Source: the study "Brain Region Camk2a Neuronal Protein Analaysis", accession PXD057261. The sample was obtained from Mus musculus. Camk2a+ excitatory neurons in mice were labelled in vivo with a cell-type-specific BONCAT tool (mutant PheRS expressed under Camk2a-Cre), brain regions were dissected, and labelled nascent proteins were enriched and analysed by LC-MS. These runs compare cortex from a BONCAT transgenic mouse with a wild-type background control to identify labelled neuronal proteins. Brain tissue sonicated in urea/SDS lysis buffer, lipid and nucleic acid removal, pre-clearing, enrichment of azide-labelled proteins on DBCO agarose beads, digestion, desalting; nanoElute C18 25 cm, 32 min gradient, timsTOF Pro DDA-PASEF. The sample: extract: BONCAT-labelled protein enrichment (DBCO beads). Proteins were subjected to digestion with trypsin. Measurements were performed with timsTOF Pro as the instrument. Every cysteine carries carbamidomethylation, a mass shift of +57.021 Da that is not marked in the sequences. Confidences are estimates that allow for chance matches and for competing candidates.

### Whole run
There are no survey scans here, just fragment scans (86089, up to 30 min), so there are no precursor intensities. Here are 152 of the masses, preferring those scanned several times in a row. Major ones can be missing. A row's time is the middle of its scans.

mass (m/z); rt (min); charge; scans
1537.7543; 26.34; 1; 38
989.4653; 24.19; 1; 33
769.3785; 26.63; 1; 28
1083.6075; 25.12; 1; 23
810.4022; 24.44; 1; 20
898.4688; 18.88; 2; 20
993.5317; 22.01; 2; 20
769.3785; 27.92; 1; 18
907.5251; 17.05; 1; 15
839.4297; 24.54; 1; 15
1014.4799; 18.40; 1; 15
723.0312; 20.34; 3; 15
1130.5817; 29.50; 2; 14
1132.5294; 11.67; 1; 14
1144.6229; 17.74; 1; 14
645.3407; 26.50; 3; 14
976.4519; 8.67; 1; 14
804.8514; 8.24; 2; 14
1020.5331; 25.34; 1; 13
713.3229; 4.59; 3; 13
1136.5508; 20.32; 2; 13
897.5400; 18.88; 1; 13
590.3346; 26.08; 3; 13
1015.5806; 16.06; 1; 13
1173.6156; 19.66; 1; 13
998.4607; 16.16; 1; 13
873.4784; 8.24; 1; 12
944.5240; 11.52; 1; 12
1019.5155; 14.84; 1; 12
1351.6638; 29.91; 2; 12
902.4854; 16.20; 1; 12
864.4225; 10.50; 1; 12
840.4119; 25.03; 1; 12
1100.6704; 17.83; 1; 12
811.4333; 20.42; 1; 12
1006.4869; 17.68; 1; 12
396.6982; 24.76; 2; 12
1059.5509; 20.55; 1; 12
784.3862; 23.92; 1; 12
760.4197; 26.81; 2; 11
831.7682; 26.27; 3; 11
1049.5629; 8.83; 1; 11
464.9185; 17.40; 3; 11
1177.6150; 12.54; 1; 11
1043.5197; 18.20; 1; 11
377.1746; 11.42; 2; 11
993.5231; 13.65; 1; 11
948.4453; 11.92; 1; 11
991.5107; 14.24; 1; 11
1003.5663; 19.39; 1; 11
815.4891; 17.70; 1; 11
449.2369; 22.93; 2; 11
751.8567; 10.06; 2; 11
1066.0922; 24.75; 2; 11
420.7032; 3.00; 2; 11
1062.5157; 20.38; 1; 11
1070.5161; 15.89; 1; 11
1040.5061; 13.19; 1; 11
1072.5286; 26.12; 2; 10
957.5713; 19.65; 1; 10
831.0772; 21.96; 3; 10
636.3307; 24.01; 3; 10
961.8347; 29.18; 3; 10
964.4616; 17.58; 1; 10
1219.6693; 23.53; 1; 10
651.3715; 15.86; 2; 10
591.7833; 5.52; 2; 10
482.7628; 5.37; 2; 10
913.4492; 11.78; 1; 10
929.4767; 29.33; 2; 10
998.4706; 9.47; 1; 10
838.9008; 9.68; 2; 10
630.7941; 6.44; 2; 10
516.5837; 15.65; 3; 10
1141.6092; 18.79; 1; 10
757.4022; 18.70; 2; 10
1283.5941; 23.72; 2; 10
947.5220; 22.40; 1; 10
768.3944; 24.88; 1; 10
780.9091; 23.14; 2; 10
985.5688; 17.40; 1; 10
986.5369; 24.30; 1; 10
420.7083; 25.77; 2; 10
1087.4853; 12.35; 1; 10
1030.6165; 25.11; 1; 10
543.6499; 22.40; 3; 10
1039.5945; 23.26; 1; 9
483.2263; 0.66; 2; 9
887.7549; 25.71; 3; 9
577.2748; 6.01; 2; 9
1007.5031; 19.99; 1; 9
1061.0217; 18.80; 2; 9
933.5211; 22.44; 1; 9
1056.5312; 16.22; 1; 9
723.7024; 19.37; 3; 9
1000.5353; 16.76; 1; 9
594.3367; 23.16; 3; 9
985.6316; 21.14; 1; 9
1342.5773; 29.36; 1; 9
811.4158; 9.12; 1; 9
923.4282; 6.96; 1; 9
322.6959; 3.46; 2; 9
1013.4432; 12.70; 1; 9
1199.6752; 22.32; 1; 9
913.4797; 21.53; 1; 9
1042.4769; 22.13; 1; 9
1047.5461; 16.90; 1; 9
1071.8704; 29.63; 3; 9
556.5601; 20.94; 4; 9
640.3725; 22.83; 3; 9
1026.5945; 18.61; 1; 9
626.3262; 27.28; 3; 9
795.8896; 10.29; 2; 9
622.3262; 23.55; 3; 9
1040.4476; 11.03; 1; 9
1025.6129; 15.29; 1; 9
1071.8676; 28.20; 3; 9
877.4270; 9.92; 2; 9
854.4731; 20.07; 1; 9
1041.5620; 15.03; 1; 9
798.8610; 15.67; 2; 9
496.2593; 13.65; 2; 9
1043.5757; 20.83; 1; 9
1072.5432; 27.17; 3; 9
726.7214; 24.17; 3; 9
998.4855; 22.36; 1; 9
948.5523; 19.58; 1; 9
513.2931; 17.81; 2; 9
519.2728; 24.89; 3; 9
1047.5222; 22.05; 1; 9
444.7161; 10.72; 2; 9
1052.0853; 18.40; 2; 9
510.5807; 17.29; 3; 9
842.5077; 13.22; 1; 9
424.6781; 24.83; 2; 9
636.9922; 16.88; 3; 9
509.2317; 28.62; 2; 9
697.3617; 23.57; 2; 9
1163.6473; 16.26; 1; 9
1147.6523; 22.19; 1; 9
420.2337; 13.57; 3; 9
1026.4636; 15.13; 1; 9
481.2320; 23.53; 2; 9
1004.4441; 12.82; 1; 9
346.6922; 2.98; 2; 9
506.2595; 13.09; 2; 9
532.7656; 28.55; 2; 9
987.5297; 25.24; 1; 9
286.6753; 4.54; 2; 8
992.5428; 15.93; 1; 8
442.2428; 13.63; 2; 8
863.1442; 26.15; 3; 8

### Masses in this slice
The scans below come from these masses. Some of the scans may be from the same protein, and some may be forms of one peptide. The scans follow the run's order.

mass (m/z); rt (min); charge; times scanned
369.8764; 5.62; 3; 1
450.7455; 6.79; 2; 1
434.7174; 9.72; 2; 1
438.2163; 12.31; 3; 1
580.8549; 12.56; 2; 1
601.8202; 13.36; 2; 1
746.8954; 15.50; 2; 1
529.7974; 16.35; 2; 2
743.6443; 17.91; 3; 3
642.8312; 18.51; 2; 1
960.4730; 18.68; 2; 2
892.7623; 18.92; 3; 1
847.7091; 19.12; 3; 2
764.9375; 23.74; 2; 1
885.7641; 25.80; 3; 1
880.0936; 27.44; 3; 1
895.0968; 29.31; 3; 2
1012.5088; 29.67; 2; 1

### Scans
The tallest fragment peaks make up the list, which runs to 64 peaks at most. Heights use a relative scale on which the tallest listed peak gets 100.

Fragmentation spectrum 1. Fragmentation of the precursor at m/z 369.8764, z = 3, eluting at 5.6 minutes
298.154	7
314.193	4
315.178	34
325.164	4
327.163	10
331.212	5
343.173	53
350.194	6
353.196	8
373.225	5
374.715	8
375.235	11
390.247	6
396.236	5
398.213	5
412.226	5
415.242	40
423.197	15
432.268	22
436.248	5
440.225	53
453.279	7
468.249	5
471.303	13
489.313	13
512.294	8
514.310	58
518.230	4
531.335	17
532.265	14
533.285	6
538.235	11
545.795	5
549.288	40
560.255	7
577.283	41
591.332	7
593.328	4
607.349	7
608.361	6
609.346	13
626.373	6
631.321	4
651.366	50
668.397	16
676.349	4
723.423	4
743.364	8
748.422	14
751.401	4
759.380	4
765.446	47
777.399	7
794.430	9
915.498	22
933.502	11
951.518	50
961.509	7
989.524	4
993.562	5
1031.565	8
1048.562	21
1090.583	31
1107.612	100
Possible peptides: {"RGEPHVTRR": "99%"}
Protein: Serine/threonine-protein phosphatase 2A catalytic subunit alpha isoform (Ppp2ca, P63330) (or a close relative)
Fragment matches: y2-NH3 = 314.193 | a3 = 315.178 | b3-H2O = 325.164 | b3 = 343.173 | y6-NH3 2+ = 374.715 | y3-NH3 = 415.242 | b4-NH3 = 423.197 | y3 = 432.268 | b4 = 440.225 | y4-NH3 = 514.310 | y4 = 531.335 | a5 = 549.288 | b5-NH3 = 560.255 | b5 = 577.283 | int. PHVTR = 591.332 | y5-NH3 = 651.366 | y5 = 668.397 | b6 = 676.349 | y6-NH3 = 748.422 | y6 = 765.446 | b7 = 777.399 | b8-H2O = 915.498 | b8 = 933.502 | y8 = 951.518 | parent = 1107.612

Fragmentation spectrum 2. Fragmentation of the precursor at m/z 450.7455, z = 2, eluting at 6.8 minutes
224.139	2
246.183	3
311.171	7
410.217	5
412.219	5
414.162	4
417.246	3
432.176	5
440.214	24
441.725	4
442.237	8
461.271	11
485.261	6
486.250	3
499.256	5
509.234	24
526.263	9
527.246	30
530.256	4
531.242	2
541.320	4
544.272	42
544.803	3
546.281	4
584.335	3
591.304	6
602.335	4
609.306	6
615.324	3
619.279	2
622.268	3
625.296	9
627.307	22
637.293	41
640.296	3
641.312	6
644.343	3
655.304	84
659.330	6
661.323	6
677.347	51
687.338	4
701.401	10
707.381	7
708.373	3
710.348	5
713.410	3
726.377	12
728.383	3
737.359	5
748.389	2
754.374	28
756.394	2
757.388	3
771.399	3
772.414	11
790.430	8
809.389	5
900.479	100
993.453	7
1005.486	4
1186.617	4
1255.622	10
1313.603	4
Possible peptides: unidentified

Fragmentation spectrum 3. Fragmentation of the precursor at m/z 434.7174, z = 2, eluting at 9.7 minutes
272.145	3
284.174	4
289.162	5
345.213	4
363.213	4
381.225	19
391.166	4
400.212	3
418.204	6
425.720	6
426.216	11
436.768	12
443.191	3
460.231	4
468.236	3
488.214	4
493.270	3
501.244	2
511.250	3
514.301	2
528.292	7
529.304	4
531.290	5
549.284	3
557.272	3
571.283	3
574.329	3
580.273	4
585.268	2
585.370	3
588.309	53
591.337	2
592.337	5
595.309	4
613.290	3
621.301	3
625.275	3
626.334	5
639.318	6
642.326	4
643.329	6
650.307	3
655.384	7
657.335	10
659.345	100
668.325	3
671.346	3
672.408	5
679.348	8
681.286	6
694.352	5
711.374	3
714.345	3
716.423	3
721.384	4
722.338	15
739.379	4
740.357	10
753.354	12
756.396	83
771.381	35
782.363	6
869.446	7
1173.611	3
Possible peptides: {"PNEFPHK": "99%"}
Protein: Sorting nexin-27 (Snx27, Q3UHD6)
Fragment matches: y2 = 284.174 | y3-H2O = 363.213 | y3 = 381.225 | parent-H2O 2+ = 425.720 | b4 = 488.214 | y4 = 528.292 | a5 = 557.272 | b5 = 585.268 | y5-H2O = 639.318 | y5 = 657.335 | y6 = 771.381

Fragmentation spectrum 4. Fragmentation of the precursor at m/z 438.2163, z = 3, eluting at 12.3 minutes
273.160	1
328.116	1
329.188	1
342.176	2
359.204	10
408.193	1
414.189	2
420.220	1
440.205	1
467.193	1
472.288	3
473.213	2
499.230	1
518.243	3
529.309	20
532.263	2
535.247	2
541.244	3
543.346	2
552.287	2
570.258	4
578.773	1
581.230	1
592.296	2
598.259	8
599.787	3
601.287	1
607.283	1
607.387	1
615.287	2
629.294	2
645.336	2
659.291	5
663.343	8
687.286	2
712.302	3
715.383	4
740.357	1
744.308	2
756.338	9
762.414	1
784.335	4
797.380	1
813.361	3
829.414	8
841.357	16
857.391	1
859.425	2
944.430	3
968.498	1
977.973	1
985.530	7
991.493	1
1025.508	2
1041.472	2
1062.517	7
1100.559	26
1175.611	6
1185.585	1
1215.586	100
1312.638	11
Possible peptides: {"PDDRGGWGISPR": "99%"}
Protein: Serine/threonine-protein phosphatase 2A catalytic subunit alpha isoform (Ppp2ca, P63330) (or a close relative)
Fragment matches: b3 = 328.116 | y3-NH3 = 342.176 | y3 = 359.204 | b4-NH3 = 467.193 | y4 = 472.288 | y5 = 529.309 | b5 = 541.244 | b6-NH3 = 581.230 | b6 = 598.259 | y11-NH3 2+ = 599.787 | y6 = 715.383 | a7 = 756.338 | b7 = 784.335 | a8 = 813.361 | b8 = 841.357 | y9-NH3 = 968.498 | y9 = 985.530 | b10 = 1041.472 | y10 = 1100.559 | y11 = 1215.586 | parent = 1312.638

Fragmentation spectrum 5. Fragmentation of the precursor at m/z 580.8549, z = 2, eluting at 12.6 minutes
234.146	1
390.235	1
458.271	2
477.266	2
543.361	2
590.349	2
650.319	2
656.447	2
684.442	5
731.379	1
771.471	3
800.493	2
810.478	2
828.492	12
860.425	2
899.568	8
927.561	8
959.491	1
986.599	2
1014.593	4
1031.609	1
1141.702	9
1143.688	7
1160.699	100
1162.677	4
Possible peptides: {"RSTLIISGVSK": "99%"}
Protein: Phospholipid transfer protein C2CD2L (C2cd2l, Q80X80)
Fragment matches: y2 = 234.146 | y4 = 390.235 | b4 = 458.271 | y5 = 477.266 | y6 = 590.349 | a6 = 656.447 | b6 = 684.442 | b7 = 771.471 | a8 = 800.493 | b8-H2O = 810.478 | b8 = 828.492 | a9 = 899.568 | b9 = 927.561 | a10 = 986.599 | b10 = 1014.593 | parent = 1160.699

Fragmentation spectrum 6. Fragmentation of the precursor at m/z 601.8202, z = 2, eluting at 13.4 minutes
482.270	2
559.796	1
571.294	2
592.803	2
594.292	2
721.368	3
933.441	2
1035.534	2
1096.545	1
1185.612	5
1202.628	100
Possible peptides: {"RLPDLVSSCR": "60%"}
Protein: Proline-rich protein 12 (Prr12, E9PYL2), if the peptide is right
Fragment matches: b4 = 482.270 | parent-H2O 2+ = 592.803 | y6 = 721.368 | y8 = 933.441 | parent = 1202.628

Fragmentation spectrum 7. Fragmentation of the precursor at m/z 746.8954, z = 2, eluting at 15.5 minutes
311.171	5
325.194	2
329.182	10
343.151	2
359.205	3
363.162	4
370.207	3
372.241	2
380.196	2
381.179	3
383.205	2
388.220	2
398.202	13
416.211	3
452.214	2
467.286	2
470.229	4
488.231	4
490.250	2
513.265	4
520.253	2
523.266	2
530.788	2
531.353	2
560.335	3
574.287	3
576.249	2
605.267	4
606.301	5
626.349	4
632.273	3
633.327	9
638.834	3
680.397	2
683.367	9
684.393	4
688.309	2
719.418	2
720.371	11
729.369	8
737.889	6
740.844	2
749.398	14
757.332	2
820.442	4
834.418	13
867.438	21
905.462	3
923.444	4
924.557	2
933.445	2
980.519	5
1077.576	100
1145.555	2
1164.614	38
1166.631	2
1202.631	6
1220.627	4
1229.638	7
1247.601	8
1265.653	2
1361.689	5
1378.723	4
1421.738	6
Possible peptides: {"GGLTSPIFCSTKPK": "99%"}
Protein: Proline-rich protein 12 (Prr12, E9PYL2)
Fragment matches: b4-H2O = 311.171 | b4 = 329.182 | a5 = 388.220 | b5-H2O = 398.202 | b5 = 416.211 | b6 = 513.265 | y9-NH3 2+ = 530.788 | y5 = 560.335 | y10-NH3 2+ = 574.287 | b7 = 626.349 | y11 2+ = 633.327 | y6 = 720.371 | parent-H2O 2+ = 737.889 | y7 = 867.438 | b9 = 933.445 | y8 = 980.519 | y9 = 1077.576 | y10 = 1164.614 | y11 = 1265.653 | y12-NH3 = 1361.689 | y12 = 1378.723

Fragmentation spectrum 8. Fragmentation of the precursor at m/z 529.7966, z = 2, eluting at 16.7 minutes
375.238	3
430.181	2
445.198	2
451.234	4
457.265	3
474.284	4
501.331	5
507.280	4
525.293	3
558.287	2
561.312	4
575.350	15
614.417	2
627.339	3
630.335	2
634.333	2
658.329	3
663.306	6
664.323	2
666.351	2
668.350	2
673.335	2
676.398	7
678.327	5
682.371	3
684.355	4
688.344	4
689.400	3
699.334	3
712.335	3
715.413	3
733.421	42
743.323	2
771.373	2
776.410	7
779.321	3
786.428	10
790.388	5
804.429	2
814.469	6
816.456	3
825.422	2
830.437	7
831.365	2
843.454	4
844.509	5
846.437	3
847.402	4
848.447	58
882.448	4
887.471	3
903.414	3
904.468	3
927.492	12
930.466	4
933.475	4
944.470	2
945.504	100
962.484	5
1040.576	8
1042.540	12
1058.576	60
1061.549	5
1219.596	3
Possible peptides: {"LPDGTTVTVR": "99%"}
Protein: Sorting nexin-27 (Snx27, Q3UHD6)
Fragment matches: y3 = 375.238 | y5 = 575.350 | b7-H2O = 666.351 | y6 = 676.398 | b7 = 684.355 | y7-H2O = 715.413 | y7 = 733.421 | y8-H2O = 830.437 | y8 = 848.447 | y9-H2O = 927.492 | y9 = 945.504

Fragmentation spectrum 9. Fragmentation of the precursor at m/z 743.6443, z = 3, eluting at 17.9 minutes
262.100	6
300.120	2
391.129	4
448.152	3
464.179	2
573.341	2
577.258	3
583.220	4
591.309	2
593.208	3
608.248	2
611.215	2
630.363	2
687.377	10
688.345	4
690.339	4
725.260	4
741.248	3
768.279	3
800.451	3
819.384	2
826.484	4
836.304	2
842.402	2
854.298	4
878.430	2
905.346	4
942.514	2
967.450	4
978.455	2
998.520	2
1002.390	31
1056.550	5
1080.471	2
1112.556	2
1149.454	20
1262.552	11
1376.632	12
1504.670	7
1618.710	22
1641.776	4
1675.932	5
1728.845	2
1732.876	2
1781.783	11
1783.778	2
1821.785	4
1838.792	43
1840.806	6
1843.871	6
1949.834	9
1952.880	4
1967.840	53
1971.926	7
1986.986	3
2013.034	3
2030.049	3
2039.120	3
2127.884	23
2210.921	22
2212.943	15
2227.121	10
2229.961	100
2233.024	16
Possible peptides: {"TCEGYNEIIFPHCACDSR": "99%"}
Protein: Sorting nexin-27 (Snx27, Q3UHD6)
Fragment matches: b3 = 391.129 | b4 = 448.152 | int. EGYN = 464.179 | a5 = 583.220 | b5-H2O = 593.208 | y5 = 608.248 | b5 = 611.215 | b6 = 725.260 | int. PHCACD = 741.248 | y6 = 768.279 | b7 = 854.298 | y7 = 905.346 | y8 = 1002.390 | b9 = 1080.471 | y9 = 1149.454 | y10 = 1262.552 | y12 = 1504.670 | y13 = 1618.710 | y14 = 1781.783 | y15-NH3 = 1821.785 | y15 = 1838.792 | y16-H2O = 1949.834 | y16 = 1967.840 | y17 = 2127.884

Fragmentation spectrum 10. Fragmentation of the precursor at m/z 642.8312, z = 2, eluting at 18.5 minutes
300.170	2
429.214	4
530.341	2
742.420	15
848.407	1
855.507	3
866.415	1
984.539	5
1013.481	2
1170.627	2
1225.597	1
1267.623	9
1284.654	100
Possible peptides: {"REFANFTFPR": "60%"}
Protein: Sorting nexin-27 (Snx27, Q3UHD6), if the peptide is right
Fragment matches: b7-H2O = 848.407 | b7 = 866.415 | b8 = 1013.481 | parent = 1284.654
Further peaks fit a co-eluting peptide: IWEIPDGGLKR (2+), giving b2 = 300.170 | b3 = 429.214 | y5 = 530.341 | y7 = 742.420 | y8 = 855.507 | y10 = 1170.627

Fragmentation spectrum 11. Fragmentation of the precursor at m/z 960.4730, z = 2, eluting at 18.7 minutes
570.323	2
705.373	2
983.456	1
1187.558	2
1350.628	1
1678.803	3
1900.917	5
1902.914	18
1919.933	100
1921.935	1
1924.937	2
Possible peptides: {"QITQVYGFYDECLRK": "90%"}
Protein: Serine/threonine-protein phosphatase 2A catalytic subunit alpha isoform (Ppp2ca, P63330) (or a close relative)
Fragment matches: b5 = 570.323 | y5 = 705.373 | y7 = 983.456 | y9 = 1187.558 | y10 = 1350.628 | y13 = 1678.803 | parent = 1919.933

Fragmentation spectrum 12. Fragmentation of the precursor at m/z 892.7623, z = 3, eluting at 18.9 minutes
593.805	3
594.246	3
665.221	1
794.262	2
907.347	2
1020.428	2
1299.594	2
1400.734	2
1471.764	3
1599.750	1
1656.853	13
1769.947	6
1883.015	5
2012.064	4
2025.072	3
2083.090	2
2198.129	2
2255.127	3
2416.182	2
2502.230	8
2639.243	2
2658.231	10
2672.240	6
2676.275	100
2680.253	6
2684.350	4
Possible peptides: {"SSSCGDAELLGQATLPVGSPSRPM[+15.9949]SR": "90%"}
Protein: Phospholipid transfer protein C2CD2L (C2cd2l, Q80X80)
Fragment matches: y11 2+ = 593.805 | b7 = 665.221 | b8 = 794.262 | b9 = 907.347 | b10 = 1020.428 | y13 = 1400.734 | y14 = 1471.764 | y16 = 1656.853 | y17 = 1769.947 | y18 = 1883.015 | y19 = 2012.064 | y20 = 2083.090 | y21 = 2198.129 | y22 = 2255.127 | y24 = 2502.230 | parent = 2676.275

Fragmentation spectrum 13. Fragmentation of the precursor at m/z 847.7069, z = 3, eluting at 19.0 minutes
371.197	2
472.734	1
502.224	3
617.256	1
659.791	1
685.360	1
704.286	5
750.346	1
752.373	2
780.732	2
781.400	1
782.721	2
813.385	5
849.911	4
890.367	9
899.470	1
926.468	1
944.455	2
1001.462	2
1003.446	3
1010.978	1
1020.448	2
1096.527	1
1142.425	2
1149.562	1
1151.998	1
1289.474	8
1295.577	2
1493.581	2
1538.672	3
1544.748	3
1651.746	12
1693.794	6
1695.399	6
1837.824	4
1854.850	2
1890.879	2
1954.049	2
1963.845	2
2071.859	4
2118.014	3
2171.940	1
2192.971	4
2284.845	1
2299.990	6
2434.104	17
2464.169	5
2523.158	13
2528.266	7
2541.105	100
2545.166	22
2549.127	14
Possible peptides: {"LQEVPH[+15.9949]EGPM[+15.9949]CDLLWSDPDDR": "15%", "LQEVP[+15.9949]HEGPM[+15.9949]CDLLWSDPDDR": "10%", "LQEVPHEGP[+15.9949]M[+15.9949]CDLLWSDPDDR": "10%"}
Protein: Serine/threonine-protein phosphatase 2A catalytic subunit alpha isoform (Ppp2ca, P63330) (or a close relative), if the peptide is right
Fragment matches, taking the likeliest candidate: b3 = 371.197 | y4 = 502.224 | y5 = 617.256 | y6 = 704.286 | y7 = 890.367 | y8 = 1003.446 | b17 2+ = 1020.448 | b13 = 1538.672 | b14 = 1651.746 | b15 = 1837.824 | y17 = 2071.859 | y19 = 2299.990 | parent = 2541.105

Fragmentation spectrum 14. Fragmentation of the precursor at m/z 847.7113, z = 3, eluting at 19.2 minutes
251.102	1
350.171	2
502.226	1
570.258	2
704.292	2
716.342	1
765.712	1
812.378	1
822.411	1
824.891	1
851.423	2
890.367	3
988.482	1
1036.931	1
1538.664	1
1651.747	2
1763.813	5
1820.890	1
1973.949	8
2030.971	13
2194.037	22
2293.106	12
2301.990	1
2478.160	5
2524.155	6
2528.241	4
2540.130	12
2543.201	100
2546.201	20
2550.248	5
Possible peptides: {"LQEVPH[+15.9949]EGPM[+15.9949]CDLLWSDPDDR": "15%", "LQEVP[+15.9949]HEGPM[+15.9949]CDLLWSDPDDR": "10%", "LQEVPHEGP[+15.9949]M[+15.9949]CDLLWSDPDDR": "10%"}
Protein: Serine/threonine-protein phosphatase 2A catalytic subunit alpha isoform (Ppp2ca, P63330) (or a close relative), if the peptide is right
Fragment matches, taking the likeliest candidate: y4 = 502.226 | y6 = 704.292 | y7 = 890.367 | b13 = 1538.664 | b14 = 1651.747

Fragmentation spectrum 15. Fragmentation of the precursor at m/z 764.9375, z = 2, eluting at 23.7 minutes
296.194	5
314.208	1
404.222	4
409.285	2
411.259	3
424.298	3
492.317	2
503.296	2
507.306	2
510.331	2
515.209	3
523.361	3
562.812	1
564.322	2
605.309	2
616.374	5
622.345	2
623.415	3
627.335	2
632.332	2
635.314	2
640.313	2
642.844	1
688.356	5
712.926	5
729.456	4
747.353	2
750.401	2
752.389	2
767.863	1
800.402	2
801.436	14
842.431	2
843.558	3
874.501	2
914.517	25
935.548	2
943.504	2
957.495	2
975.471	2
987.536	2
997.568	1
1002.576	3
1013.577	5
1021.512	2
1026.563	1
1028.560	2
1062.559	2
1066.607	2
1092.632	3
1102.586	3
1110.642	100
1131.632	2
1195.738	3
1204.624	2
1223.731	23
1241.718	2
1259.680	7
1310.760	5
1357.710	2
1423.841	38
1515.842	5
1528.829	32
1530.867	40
Possible peptides: {"LGVQECILLVTQR": "90%"}
Protein: Rho guanine nucleotide exchange factor 18 (Arhgef18, Q6P9R4)
Fragment matches: y3 = 404.222 | y4 = 503.296 | y5 = 616.374 | y6 = 729.456 | b7 = 800.402 | y8 = 1002.576 | b9 = 1026.563 | y9 = 1131.632 | y10 = 1259.680

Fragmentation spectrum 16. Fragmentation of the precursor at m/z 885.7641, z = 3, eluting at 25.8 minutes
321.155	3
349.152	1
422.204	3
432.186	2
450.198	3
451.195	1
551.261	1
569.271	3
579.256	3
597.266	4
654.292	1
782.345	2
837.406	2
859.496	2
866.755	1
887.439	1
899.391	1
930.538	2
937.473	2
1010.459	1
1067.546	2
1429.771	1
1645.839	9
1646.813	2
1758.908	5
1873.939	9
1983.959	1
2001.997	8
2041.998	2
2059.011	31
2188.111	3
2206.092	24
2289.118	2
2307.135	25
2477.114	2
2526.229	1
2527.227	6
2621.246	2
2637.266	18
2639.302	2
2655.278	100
Possible peptides: {"GAGYTFGQDISETFNHANGLTLVSR": "90%"}
Protein: Serine/threonine-protein phosphatase 2A catalytic subunit alpha isoform (Ppp2ca, P63330) (or a close relative)
Fragment matches: a4 = 321.155 | b4 = 349.152 | a5 = 422.204 | b5-H2O = 432.186 | b5 = 450.198 | a6 = 569.271 | b6-H2O = 579.256 | b6 = 597.266 | b7 = 654.292 | b8 = 782.345 | y8 = 859.496 | y24 3+ = 866.755 | y9 = 930.538 | y17 2+ = 937.473 | b10 = 1010.459 | y13 = 1429.771 | y15 = 1645.839 | y16 = 1758.908 | y17 = 1873.939 | y18 = 2001.997 | y19-NH3 = 2041.998 | y19 = 2059.011 | y20 = 2206.092 | y21-H2O = 2289.118 | y21 = 2307.135 | y23 = 2527.227 | parent = 2655.278

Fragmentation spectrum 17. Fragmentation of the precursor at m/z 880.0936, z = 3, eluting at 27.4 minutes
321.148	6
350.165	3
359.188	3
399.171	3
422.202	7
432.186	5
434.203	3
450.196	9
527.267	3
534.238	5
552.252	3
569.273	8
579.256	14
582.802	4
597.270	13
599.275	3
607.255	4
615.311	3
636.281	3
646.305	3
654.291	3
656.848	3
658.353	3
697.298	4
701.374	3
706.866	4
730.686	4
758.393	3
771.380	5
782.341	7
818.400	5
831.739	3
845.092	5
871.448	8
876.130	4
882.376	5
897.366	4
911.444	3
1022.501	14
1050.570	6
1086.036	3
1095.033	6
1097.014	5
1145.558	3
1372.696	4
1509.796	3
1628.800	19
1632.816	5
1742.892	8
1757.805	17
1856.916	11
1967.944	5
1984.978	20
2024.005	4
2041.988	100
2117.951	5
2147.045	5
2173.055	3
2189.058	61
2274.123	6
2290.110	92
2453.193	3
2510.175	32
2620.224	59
Relative to scan 16, this peptide measures about 17.01 Da lighter. The peaks in common include that scan's b5, b6, b7 and b8. Shifted by that mass: that scan's y15 to 1628.800, y17 to 1856.916, y18 to 1984.978, y19 to 2041.988, y20 to 2189.058.
Possible peptides: {"GAGYTFGQDISETFNHAN[-17.0265]GLTLVSR": "60%"}
Protein: Serine/threonine-protein phosphatase 2A catalytic subunit alpha isoform (Ppp2ca, P63330) (or a close relative), if the peptide is right
Fragment matches: a5 = 422.202 | b5-H2O = 432.186 | int. TFGQ = 434.203 | b5 = 450.196 | a6 = 569.273 | b6-H2O = 579.256 | y11 2+ = 582.802 | b6 = 597.270 | b7-H2O = 636.281 | b7 = 654.291 | y13 2+ = 706.866 | y14 2+ = 771.380 | b8 = 782.341 | y22 3+ = 818.400 | y16 2+ = 871.448 | b9 = 897.366 | y10 = 1050.570 | y20-H2O 2+ = 1086.036 | y20 2+ = 1095.033 | y21 2+ = 1145.558 | y15 = 1628.800 | y17 = 1856.916 | y18-NH3 = 1967.944 | y18 = 1984.978 | y19-H2O = 2024.005 | y19 = 2041.988 | y20 = 2189.058 | y21 = 2290.110 | y22 = 2453.193 | y23 = 2510.175

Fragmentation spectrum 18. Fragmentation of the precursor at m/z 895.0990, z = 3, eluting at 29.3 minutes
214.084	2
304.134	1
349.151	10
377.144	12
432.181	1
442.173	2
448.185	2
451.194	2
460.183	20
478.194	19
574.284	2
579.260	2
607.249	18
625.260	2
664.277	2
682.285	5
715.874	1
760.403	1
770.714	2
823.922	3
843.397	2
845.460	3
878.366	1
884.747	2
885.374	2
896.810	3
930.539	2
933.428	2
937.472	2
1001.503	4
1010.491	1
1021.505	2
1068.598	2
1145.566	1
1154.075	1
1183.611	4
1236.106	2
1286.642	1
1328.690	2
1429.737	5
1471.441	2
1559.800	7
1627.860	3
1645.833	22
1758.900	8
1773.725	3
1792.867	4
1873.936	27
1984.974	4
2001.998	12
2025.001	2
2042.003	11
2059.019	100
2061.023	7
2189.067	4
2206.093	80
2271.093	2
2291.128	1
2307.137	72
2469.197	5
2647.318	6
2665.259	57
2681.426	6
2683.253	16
Possible peptides: {"[+27.9949]-GAGYTFGQDISETFNHANGLTLVSR": "40%"}
Protein: Serine/threonine-protein phosphatase 2A catalytic subunit alpha isoform (Ppp2ca, P63330) (or a close relative), if the peptide is right
Fragment matches: b3 = 214.084 | a4 = 349.151 | b4 = 377.144 | int. FGQD = 448.185 | b5-H2O = 460.183 | b5 = 478.194 | b6-H2O = 607.249 | b6 = 625.260 | b7-H2O = 664.277 | b7 = 682.285 | y9 = 930.539 | y17 2+ = 937.472 | y18 2+ = 1001.503 | y19-NH3 2+ = 1021.505 | y21-NH3 2+ = 1145.566 | y21 2+ = 1154.075 | y12 = 1328.690 | y13 = 1429.737 | y15 = 1645.833 | y16 = 1758.900 | y17 = 1873.936 | y18-NH3 = 1984.974 | y18 = 2001.998 | y19-NH3 = 2042.003 | y19 = 2059.019 | y20-NH3 = 2189.067 | y20 = 2206.093 | y21 = 2307.137

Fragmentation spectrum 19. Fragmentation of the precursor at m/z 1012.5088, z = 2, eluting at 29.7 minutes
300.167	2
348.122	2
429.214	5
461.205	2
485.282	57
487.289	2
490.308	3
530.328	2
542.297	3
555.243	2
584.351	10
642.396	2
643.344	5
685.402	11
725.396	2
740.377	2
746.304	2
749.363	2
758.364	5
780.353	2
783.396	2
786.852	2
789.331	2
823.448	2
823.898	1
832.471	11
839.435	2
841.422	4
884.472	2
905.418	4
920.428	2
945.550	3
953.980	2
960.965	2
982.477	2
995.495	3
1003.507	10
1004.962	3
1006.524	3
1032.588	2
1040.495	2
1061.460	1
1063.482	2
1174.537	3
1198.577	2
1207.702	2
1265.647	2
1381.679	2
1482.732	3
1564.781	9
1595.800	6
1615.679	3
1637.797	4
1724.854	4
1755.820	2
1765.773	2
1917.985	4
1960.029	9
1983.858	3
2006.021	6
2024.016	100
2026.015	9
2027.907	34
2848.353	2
Possible peptides: {"LWELTDM[+15.9949]SSIFTVPNVR": "99%"}
Protein: Cyclin-dependent kinase 14 (Cdk14, O35495)
Fragment matches: b2 = 300.167 | b3 = 429.214 | y4 = 485.282 | b4 = 542.297 | y5 = 584.351 | b5 = 643.344 | y6 = 685.402 | b6 = 758.364 | y7 = 832.471 | b7 = 905.418 | y8 = 945.550 | parent-H2O 2+ = 1003.507 | y9 = 1032.588 | b9-H2O = 1061.460 | b10-H2O = 1174.537 | y12 = 1381.679 | y13 = 1482.732 | y14 = 1595.800 | y15 = 1724.854 | parent = 2024.016

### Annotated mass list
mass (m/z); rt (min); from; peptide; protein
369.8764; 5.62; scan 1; RGEPHVTRR; Ppp2ca (or a close relative)
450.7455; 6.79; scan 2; unknown; -
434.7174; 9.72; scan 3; PNEFPHK; Snx27
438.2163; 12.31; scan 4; PDDRGGWGISPR; Ppp2ca (or a close relative)
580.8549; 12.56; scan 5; RSTLIISGVSK; C2cd2l
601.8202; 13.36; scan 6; RLPDLVSSCR (uncertain); Prr12, if the peptide is right
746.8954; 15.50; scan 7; GGLTSPIFCSTKPK; Prr12
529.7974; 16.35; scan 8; LPDGTTVTVR; Snx27
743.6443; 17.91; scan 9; TCEGYNEIIFPHCACDSR; Snx27
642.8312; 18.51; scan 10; REFANFTFPR (uncertain); Snx27, if the peptide is right
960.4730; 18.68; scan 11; QITQVYGFYDECLRK; Ppp2ca (or a close relative)
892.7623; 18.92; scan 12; SSSCGDAELLGQATLPVGSPSRPM[+15.9949]SR; C2cd2l
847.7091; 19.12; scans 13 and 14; LQEVPH[+15.9949]EGPM[+15.9949]CDLLWSDPDDR (only a guess); Ppp2ca (or a close relative), if the peptide is right
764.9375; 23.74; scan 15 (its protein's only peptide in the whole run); LGVQECILLVTQR; Arhgef18 (rests on one peptide)
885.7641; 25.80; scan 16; GAGYTFGQDISETFNHANGLTLVSR; Ppp2ca (or a close relative)
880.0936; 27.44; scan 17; GAGYTFGQDISETFNHAN[-17.0265]GLTLVSR (uncertain); Ppp2ca (or a close relative), if the peptide is right
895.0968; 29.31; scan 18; [+27.9949]-GAGYTFGQDISETFNHANGLTLVSR (only a guess); Ppp2ca (or a close relative), if the peptide is right
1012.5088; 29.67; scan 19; LWELTDM[+15.9949]SSIFTVPNVR; Cdk14

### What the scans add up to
- Scans 1, 4, 11 and 16: 4 peptides of Serine/threonine-protein phosphatase 2A catalytic subunit alpha isoform (Ppp2ca, P63330). These scans cover residues 122-136, 203-239 and 295-303 of its 309 residues. Each could also come from a close relative. Scans 13, 14, 17 and 18 may belong here too.
- Scans 3, 8 and 9: 3 peptides of Sorting nexin-27 (Snx27, Q3UHD6). These scans cover residues 279-288, 332-338 and 418-435 of its 539 residues. Scan 10 may belong here too.
- Scans 5 and 12: 2 peptides of Phospholipid transfer protein C2CD2L (C2cd2l, Q80X80). These scans cover residues 356-381 and 531-541 of its 706 residues.